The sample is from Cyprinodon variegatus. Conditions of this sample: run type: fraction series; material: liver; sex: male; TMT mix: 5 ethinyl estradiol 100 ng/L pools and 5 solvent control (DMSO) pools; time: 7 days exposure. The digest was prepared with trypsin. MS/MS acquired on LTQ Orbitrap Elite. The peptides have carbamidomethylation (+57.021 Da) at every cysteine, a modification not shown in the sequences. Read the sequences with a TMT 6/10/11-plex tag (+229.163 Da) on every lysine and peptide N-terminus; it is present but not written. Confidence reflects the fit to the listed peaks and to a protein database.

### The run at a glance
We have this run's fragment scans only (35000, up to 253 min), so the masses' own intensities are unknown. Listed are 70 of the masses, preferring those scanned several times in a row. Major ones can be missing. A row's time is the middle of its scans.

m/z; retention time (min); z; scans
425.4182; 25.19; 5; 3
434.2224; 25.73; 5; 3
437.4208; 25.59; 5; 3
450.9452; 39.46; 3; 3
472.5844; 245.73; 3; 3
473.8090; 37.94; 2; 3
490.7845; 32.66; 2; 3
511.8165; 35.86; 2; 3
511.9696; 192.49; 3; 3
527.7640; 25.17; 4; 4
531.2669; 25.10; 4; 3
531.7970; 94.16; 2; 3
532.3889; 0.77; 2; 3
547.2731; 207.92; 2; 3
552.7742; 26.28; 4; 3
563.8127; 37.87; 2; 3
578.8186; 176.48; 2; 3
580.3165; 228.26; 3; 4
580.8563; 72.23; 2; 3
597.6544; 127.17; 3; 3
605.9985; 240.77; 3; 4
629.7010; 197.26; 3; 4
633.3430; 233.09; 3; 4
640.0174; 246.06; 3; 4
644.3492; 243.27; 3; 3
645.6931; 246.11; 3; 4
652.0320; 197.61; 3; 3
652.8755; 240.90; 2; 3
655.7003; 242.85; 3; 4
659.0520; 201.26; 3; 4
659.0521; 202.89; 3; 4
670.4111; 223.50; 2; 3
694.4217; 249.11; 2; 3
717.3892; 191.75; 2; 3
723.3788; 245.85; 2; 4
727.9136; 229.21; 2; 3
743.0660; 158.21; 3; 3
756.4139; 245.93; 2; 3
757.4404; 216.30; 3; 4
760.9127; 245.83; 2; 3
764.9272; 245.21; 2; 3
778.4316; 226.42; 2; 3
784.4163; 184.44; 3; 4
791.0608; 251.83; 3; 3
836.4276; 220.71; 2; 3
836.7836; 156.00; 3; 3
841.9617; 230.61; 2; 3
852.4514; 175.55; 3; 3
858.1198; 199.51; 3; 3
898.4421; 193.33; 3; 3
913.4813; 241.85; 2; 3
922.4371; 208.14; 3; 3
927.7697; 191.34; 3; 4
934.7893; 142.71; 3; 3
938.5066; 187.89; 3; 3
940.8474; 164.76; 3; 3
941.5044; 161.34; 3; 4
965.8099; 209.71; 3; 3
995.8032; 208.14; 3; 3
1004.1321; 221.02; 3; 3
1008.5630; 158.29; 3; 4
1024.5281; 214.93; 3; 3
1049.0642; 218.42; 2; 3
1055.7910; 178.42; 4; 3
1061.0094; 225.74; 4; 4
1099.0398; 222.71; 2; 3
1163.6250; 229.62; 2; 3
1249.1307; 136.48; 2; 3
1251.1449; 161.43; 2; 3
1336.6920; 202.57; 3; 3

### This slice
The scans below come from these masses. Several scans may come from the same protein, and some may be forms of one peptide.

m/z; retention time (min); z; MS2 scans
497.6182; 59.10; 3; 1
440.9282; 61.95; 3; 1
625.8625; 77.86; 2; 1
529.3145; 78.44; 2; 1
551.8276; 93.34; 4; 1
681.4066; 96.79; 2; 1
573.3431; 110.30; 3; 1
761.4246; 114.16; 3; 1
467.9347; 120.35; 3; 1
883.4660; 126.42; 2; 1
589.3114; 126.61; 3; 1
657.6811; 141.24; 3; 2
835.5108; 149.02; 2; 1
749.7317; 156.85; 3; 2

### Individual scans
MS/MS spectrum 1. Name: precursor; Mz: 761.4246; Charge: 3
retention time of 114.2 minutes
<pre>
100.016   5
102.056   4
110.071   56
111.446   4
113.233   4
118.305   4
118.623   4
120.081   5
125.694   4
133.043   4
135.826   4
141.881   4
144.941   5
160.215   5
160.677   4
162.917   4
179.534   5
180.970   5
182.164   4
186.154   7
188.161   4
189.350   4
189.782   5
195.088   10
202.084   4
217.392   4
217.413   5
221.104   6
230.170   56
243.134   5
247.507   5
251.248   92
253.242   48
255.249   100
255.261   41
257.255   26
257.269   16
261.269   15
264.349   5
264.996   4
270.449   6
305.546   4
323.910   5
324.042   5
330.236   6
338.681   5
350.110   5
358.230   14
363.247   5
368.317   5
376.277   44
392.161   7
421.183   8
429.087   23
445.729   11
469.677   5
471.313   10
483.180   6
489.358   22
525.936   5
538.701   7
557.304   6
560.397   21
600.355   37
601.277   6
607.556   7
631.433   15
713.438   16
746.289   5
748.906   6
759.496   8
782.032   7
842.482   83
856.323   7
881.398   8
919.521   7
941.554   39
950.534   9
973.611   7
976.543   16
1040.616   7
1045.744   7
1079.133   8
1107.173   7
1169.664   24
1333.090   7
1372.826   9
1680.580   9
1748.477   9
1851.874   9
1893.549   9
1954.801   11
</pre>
Putative peptide: QIEIEVVEHGCQAALK - 99%
From: Amine oxidase (A0A3Q2EIN7)
Fragment ions:
  102.06 immonium E
  110.07 immonium H
  133.04 immonium C(cam)
  230.17 tag ion
  330.24 a1
  358.23 b1
  376.28 y1
  471.31 b2
  483.18 internal HGCQ
  489.36 y2
  557.30 y8++
  560.40 y3
  600.36 b3
  631.43 y4
  713.44 b4
  759.50 y5
  842.48 b5
  919.52 y6
  941.55 b6
  976.54 y7
  1040.62 b7
  1169.66 b8

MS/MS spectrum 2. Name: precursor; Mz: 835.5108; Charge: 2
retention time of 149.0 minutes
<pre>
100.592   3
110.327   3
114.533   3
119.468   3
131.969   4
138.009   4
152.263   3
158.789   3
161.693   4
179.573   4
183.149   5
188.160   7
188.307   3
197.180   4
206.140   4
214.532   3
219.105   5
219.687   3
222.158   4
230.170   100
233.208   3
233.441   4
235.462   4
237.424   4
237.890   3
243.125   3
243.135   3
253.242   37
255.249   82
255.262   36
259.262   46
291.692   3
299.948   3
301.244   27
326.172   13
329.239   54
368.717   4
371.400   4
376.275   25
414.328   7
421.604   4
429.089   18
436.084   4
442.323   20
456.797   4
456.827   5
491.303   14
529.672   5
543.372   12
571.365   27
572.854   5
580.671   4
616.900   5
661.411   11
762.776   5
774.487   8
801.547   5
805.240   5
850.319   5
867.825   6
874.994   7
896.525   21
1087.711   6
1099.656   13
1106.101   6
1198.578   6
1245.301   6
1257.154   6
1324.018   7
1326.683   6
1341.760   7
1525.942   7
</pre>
Putative peptide: VIEPLDIGIDK - 99%
From: Collagen type VI alpha 3 chain (A0A3Q2GEP3)
Fragment ions:
  230.17 tag ion
  301.24 a1
  326.17 internal PLD
  329.24 b1
  376.28 y1
  414.33 a2
  442.32 b2
  491.30 y2
  543.37 a3
  571.37 b3
  661.41 y4
  774.49 y5
  896.53 b6
  1099.66 y8

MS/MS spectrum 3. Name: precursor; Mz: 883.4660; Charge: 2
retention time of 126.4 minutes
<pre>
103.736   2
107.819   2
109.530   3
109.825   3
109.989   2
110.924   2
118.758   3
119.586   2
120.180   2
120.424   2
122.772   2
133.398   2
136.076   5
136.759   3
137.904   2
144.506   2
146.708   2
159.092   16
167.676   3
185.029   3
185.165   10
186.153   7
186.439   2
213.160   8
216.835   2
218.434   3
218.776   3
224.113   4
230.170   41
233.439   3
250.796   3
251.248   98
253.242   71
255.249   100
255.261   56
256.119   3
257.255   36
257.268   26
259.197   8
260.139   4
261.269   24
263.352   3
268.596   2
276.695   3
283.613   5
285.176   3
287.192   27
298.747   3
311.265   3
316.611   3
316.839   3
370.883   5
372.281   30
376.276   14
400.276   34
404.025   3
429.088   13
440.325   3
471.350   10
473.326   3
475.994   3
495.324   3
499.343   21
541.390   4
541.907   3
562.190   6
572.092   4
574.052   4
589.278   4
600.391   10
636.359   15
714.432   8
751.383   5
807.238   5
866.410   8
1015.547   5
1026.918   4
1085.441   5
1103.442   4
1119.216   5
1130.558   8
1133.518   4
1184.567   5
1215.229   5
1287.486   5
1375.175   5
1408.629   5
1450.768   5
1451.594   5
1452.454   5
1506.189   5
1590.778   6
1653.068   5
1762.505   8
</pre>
Putative peptide: GIVTNWDDMEK - 99%
From: Actin gamma 1 (ACTG1, A0A3Q2CCN4)
Fragment ions:
  159.09 immonium W
  230.17 tag ion
  259.20 a1
  287.19 b1
  372.28 a2
  376.28 y1
  400.28 b2
  471.35 a3
  499.34 b3
  600.39 b4
  636.36 y3
  714.43 b5
  751.38 y4
  866.41 y5
  1015.55 b7
  1130.56 b8

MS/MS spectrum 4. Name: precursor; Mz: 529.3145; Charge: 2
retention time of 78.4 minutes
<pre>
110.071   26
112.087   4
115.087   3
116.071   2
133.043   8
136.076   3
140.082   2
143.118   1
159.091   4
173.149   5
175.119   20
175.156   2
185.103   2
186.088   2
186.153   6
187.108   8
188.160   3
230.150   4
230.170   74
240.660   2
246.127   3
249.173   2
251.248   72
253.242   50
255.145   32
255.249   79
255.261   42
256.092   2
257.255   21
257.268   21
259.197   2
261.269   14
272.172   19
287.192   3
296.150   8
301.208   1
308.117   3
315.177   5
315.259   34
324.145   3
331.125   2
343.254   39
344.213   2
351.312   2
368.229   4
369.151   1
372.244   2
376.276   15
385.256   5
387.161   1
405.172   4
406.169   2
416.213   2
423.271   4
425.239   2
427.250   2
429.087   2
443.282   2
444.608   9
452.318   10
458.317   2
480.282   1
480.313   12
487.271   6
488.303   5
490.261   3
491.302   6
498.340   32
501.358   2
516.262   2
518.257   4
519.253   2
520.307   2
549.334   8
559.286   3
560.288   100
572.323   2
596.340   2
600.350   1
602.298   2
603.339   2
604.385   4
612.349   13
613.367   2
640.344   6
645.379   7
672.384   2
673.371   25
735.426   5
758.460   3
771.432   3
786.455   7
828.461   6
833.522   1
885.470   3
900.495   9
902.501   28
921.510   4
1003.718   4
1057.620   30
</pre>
Putative peptide: GGTDILPR - 95%
From: Amine oxidase (A0A3Q2EIN7)
Fragment ions:
  112.09 immonium R-NH3
  175.12 y1
  230.17 tag ion
  255.15 y2-NH3
  259.20 a1
  272.17 y2
  287.19 b1
  344.21 b2
  368.23 y3-NH3
  385.26 y3
  427.25 b3-H2O
  498.34 y4
  520.31 precursor-H2O++
  560.29 b4
  596.34 y5-NH3
  613.37 y5
  645.38 a5
  673.37 b5
  758.46 a6
  771.43 y7
  786.46 b6
  1057.62 precursor

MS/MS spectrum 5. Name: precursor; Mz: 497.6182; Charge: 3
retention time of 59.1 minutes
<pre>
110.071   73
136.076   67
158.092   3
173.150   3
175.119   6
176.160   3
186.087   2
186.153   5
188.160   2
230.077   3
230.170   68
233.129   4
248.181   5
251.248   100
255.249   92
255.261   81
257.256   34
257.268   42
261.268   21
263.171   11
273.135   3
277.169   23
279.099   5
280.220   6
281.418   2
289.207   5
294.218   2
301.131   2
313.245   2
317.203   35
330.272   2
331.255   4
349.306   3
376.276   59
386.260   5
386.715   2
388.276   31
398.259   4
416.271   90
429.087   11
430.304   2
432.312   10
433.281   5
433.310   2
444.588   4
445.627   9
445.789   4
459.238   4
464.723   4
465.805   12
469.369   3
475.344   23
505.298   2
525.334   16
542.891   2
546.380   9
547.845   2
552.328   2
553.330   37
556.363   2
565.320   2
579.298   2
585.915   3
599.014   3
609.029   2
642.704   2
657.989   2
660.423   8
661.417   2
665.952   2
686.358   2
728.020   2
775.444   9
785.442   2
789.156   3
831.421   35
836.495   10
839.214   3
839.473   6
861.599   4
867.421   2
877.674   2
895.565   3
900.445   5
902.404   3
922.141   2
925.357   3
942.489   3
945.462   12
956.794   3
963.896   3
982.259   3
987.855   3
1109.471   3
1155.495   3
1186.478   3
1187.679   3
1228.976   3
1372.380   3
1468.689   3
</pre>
Putative peptide: SVHYDNAVK - 99%
From: Amine oxidase (A0A3Q2EIN7)
Fragment ions:
  110.07 immonium H
  136.08 immonium Y
  158.09 internal NA-CO
  186.09 internal NA
  230.08 internal DN
  230.17 tag ion
  273.14 internal HY-CO
  277.17 b3++
  279.10 internal YD
  289.21 a1
  301.13 internal HY
  317.20 b1
  376.28 y1
  388.28 a2
  398.26 b2-H2O
  416.27 b2
  464.72 b6-NH3++
  475.34 y2
  525.33 a3
  546.38 y3
  553.33 b3
  660.42 y4
  775.44 y5
  831.42 b5
  945.46 b6

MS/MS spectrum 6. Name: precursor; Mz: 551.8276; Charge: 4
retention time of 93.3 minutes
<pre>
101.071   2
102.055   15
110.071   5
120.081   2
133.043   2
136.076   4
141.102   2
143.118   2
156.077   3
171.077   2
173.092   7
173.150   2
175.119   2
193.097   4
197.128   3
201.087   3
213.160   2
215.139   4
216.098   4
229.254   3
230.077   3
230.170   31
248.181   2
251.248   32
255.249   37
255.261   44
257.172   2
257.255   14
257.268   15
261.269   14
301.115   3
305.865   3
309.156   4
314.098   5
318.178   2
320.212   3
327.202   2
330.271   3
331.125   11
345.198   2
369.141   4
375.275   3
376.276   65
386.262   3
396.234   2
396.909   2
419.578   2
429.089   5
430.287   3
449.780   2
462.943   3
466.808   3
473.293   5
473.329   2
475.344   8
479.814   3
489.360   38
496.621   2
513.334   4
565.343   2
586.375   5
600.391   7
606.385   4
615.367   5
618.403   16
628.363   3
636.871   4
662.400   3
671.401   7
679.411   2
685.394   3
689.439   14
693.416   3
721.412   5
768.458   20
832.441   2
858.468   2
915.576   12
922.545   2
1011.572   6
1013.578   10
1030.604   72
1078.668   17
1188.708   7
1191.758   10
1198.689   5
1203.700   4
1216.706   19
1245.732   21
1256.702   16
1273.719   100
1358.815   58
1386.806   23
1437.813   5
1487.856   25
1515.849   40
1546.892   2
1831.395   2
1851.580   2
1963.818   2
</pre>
Putative peptide: RKGDDVSGLEAELK - 99%
From: Glutathione S-transferase omega (A0A3Q2DA87)
Fragment ions:
  102.06 immonium E
  173.09 internal EA-CO
  201.09 internal EA
  230.17 tag ion
  305.87 b4+++
  376.28 y1
  449.78 b4-NH3++
  462.94 b9+++
  489.36 y2
  565.34 b6++
  600.39 y3-H2O
  618.40 y3
  628.36 b8-H2O++
  685.39 b9-NH3++
  689.44 y4
  858.47 b12++
  915.58 b4
  1013.58 b5-NH3
  1030.60 b5
  1188.71 a7
  1198.69 b7-H2O
  1216.71 b7
  1245.73 a8
  1256.70 b8-NH3
  1273.72 b8
  1358.82 a9
  1386.81 b9
  1487.86 a10
  1515.85 b10

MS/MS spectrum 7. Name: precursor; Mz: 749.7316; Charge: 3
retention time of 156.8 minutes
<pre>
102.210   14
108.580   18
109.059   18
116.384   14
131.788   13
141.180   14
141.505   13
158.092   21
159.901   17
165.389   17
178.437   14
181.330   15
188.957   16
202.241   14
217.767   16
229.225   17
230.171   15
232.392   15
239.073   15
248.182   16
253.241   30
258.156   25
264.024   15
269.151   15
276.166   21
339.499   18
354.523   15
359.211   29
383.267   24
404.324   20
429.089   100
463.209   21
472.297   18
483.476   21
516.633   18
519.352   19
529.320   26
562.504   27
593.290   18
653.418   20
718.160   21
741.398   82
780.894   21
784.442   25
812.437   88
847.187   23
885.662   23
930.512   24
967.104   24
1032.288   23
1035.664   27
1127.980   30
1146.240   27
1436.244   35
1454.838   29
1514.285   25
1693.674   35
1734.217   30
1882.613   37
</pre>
Putative peptide: EIGPDAVQVGIAQFTTDTR - 90%
From: Collagen type VI alpha 3 chain (A0A3Q2GEP3)
Fragment ions:
  158.09 y1-NH3
  230.17 tag ion
  258.16 y2-H2O
  276.17 y2
  359.21 b1
  472.30 b2
  529.32 b3
  593.29 y5
  741.40 b5
  784.44 a6
  812.44 b6

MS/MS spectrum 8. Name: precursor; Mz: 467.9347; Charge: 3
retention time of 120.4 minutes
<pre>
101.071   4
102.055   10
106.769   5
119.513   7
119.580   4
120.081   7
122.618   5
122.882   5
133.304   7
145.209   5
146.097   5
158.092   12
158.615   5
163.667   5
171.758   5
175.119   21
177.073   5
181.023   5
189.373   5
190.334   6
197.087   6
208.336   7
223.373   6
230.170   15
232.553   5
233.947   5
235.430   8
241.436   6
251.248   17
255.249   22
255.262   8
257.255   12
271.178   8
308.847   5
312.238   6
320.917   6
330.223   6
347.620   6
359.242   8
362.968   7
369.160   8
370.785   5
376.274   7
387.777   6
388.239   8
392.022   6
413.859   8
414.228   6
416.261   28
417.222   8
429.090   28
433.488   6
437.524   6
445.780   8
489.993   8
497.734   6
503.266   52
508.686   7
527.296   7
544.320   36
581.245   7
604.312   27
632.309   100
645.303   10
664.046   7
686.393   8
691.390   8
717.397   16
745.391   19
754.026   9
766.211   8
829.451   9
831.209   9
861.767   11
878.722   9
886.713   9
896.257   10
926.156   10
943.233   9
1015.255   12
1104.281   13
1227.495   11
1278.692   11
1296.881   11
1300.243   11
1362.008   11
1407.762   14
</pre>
Putative peptide: SADELLQGALR - 99%
From: Amine oxidase (A0A3Q2EIN7)
Fragment ions:
  101.07 immonium Q
  102.06 immonium E
  158.09 y1-NH3
  175.12 y1
  230.17 tag ion
  271.18 y2-NH3
  359.24 y3
  388.24 b2
  416.26 y4
  503.27 b3
  527.30 y5-NH3
  544.32 y5
  604.31 a4
  632.31 b4
  717.40 a5
  745.39 b5

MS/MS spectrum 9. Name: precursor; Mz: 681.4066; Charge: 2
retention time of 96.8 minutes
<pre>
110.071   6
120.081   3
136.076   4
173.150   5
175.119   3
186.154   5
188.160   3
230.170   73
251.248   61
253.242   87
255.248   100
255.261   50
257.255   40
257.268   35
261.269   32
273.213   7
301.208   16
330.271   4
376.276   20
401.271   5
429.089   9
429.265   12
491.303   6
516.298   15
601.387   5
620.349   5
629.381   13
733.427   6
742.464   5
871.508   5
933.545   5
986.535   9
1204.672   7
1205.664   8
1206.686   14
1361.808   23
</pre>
Putative peptide: AQSLLEDK - 99%
From: Golgin B1 (A0A3Q2DDM5)
Fragment ions:
  230.17 tag ion
  273.21 a1
  301.21 b1
  376.28 y1
  401.27 a2
  429.27 b2
  491.30 y2
  516.30 b3
  601.39 a4
  620.35 y3
  629.38 b4
  733.43 y4
  742.46 b5
  871.51 b6
  933.55 y6
  986.54 b7
  1361.81 precursor

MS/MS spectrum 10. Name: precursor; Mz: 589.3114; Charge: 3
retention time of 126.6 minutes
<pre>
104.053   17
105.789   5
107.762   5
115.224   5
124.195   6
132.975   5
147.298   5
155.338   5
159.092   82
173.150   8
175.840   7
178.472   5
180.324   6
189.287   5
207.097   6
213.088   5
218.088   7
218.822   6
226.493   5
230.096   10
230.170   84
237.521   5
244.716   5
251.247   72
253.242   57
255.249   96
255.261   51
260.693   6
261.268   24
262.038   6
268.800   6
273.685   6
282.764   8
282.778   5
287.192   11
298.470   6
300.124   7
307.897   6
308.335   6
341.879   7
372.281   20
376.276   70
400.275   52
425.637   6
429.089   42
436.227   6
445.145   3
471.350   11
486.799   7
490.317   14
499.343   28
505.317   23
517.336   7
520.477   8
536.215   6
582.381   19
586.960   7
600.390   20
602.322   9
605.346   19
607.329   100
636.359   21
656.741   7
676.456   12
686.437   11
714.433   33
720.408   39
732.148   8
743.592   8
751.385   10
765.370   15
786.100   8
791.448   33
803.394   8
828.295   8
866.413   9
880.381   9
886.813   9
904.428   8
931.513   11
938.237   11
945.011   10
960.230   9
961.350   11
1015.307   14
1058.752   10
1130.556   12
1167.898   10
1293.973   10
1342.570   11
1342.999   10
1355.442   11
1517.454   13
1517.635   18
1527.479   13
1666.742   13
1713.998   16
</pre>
Same neutral mass as scan 3, in a different charge state and at about the same time. Recurring here: scan 3's b3, b4, b5, b8, y1, y3, y4 and y5.
Putative peptide: GIVTNWDDMEK - 99%
From: Actin gamma 1 (ACTG1, A0A3Q2CCN4)
Fragment ions:
  104.05 immonium M
  159.09 immonium W
  230.17 tag ion
  287.19 b1
  372.28 a2
  376.28 y1
  400.28 b2
  471.35 a3
  499.34 b3
  505.32 y2
  582.38 b4-H2O
  600.39 b4
  636.36 y3
  686.44 a5
  714.43 b5
  751.39 y4
  866.41 y5
  1130.56 b8

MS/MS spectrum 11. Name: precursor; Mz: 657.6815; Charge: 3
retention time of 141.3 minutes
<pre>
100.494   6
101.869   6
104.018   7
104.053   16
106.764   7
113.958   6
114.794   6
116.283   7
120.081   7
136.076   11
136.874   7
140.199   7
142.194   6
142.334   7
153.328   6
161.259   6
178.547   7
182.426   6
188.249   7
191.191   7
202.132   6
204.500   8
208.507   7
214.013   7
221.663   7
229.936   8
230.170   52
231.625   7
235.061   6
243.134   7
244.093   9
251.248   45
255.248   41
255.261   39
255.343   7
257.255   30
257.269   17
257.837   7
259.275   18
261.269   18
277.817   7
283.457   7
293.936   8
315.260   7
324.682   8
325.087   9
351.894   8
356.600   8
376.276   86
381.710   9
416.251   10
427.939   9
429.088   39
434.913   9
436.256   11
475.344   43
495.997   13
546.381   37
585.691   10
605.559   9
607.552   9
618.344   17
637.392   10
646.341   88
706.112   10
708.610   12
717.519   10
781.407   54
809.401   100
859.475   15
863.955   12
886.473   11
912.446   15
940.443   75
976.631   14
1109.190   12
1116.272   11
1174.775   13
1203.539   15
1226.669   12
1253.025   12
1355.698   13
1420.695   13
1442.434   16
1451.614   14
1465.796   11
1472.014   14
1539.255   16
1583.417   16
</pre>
Putative peptide: WTEYMLEDQAVK - 90%
From: Glutathione S-transferase omega (A0A3Q2DA87)
Fragment ions:
  104.05 immonium M
  136.08 immonium Y
  230.17 tag ion
  376.28 y1
  416.25 b1
  475.34 y2
  546.38 y3
  618.34 a3
  646.34 b3
  781.41 a4
  809.40 b4
  912.45 a5
  940.44 b5

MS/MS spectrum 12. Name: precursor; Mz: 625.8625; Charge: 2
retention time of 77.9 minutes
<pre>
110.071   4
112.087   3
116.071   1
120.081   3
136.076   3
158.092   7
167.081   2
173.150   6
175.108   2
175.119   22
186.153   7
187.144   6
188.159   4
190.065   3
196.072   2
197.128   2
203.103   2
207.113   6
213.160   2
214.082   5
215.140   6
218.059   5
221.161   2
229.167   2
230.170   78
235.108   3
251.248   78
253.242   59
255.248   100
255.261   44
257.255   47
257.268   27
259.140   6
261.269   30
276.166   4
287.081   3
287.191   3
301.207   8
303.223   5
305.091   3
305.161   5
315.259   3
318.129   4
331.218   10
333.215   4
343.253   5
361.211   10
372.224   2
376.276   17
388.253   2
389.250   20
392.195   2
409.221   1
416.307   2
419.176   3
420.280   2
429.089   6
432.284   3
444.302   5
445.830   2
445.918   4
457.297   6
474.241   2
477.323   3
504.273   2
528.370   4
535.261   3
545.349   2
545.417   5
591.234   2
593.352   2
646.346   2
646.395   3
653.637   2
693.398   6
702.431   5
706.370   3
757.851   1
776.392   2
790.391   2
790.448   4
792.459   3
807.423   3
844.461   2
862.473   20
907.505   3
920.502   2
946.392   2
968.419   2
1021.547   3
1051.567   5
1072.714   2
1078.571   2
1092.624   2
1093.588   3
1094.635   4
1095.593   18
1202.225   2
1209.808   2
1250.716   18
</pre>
Putative peptide: TITTTDITR - 90%
From: Collagen type VI alpha 3 chain (A0A3Q2GEP3)
Fragment ions:
  112.09 immonium R-NH3
  158.09 y1-NH3
  175.12 y1
  230.17 tag ion
  259.14 y2-NH3
  276.17 y2
  303.22 a1
  331.22 b1
  372.22 y3-NH3
  389.25 y3
  416.31 a2
  444.30 b2
  504.27 y4
  545.35 b3
  646.40 b4
  706.37 y6
  790.39 y7-NH3
  807.42 y7
  844.46 b6-H2O
  862.47 b6
  920.50 y8
  1250.72 precursor

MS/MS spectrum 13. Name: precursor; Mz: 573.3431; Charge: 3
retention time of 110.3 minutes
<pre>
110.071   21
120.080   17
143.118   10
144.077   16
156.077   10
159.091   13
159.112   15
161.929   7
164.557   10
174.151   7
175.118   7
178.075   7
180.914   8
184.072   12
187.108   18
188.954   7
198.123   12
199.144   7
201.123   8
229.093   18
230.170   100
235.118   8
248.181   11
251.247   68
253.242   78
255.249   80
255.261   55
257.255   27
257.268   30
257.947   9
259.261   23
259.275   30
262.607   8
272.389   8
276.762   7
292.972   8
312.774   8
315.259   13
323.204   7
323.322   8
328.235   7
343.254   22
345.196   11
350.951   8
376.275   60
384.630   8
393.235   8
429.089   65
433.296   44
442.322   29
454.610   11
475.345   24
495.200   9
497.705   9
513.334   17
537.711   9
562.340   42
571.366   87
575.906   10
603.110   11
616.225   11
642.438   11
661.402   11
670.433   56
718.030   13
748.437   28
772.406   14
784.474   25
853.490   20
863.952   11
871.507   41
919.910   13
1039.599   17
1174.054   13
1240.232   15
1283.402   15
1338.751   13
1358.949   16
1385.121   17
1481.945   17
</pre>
Putative peptide: IVEVNSVSVEGK - 99%
From: Na(+)/H(+) exchange regulatory cofactor NHE-RF1 (NHERF1, A0A3Q2FX84)
Fragment ions:
  230.17 tag ion
  315.26 a1
  343.25 b1
  376.28 y1
  433.30 y2
  442.32 b2
  562.34 y3
  571.37 b3
  642.44 a4
  661.40 y4
  670.43 b4
  748.44 y5
  784.47 b5
  853.49 b6-H2O
  871.51 b6
  1039.60 b8-H2O

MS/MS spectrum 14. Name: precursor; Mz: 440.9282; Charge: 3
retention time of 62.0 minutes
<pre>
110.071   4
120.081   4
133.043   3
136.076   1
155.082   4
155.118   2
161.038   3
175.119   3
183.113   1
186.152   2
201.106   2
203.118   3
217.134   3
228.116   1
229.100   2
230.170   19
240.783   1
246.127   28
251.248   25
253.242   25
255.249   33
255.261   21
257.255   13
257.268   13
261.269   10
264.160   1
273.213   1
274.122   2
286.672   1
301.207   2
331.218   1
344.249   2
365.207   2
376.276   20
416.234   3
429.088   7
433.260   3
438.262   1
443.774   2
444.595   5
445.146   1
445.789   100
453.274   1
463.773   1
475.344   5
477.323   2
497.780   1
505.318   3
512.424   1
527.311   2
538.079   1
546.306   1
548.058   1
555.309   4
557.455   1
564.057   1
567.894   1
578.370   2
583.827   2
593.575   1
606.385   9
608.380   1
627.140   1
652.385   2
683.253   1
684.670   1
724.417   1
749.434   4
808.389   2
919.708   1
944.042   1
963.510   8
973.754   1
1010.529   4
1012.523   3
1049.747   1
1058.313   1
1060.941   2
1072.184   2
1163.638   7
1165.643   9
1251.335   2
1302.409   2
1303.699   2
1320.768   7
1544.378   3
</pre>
Putative peptide: ADRPFEK - 90%
From: Polyglutamine-binding protein 1 (A0A3Q2D7N3)
Fragment ions:
  120.08 immonium F
  230.17 tag ion
  273.21 a1
  286.67 b3++
  301.21 b1
  376.28 y1
  416.23 b2
  453.27 y5++
  505.32 y2
  555.31 b3-NH3
  652.39 y3
  749.43 y4
  1320.77 precursor

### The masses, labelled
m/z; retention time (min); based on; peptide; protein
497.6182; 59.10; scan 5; SVHYDNAVK; Amine oxidase (A0A3Q2EIN7)
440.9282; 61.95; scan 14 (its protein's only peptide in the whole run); ADRPFEK; Polyglutamine-binding protein 1 (A0A3Q2D7N3) (rests on one peptide)
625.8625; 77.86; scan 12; TITTTDITR; Collagen type VI alpha 3 chain (A0A3Q2GEP3)
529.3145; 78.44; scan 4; GGTDILPR; Amine oxidase (A0A3Q2EIN7)
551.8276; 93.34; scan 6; RKGDDVSGLEAELK; Glutathione S-transferase omega (A0A3Q2DA87)
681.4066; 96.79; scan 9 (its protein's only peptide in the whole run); AQSLLEDK; Golgin B1 (A0A3Q2DDM5) (rests on one peptide)
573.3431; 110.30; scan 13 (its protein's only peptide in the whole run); IVEVNSVSVEGK; NHERF1 (rests on one peptide)
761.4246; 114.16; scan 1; QIEIEVVEHGCQAALK; Amine oxidase (A0A3Q2EIN7)
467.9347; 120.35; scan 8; SADELLQGALR; Amine oxidase (A0A3Q2EIN7)
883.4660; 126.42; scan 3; GIVTNWDDMEK; ACTG1
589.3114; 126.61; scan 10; GIVTNWDDMEK; ACTG1
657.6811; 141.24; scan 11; WTEYMLEDQAVK; Glutathione S-transferase omega (A0A3Q2DA87)
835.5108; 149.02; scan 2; VIEPLDIGIDK; Collagen type VI alpha 3 chain (A0A3Q2GEP3)
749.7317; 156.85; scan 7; EIGPDAVQVGIAQFTTDTR; Collagen type VI alpha 3 chain (A0A3Q2GEP3)

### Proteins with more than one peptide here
- Scans 1, 4, 5 and 8: 4 peptides of Amine oxidase (A0A3Q2EIN7). These scans cover residues 197-223, 283-290 and 364-372 of its 533 residues.
- Scans 2, 7 and 12: 3 peptides of Collagen type VI alpha 3 chain (A0A3Q2GEP3). These scans cover residues 33-51, 403-413 and 945-953 of its 2444 residues.
- Scans 6 and 11: 2 peptides of Glutathione S-transferase omega (A0A3Q2DA87). These scans cover residues 133-146 and 201-212 of its 239 residues.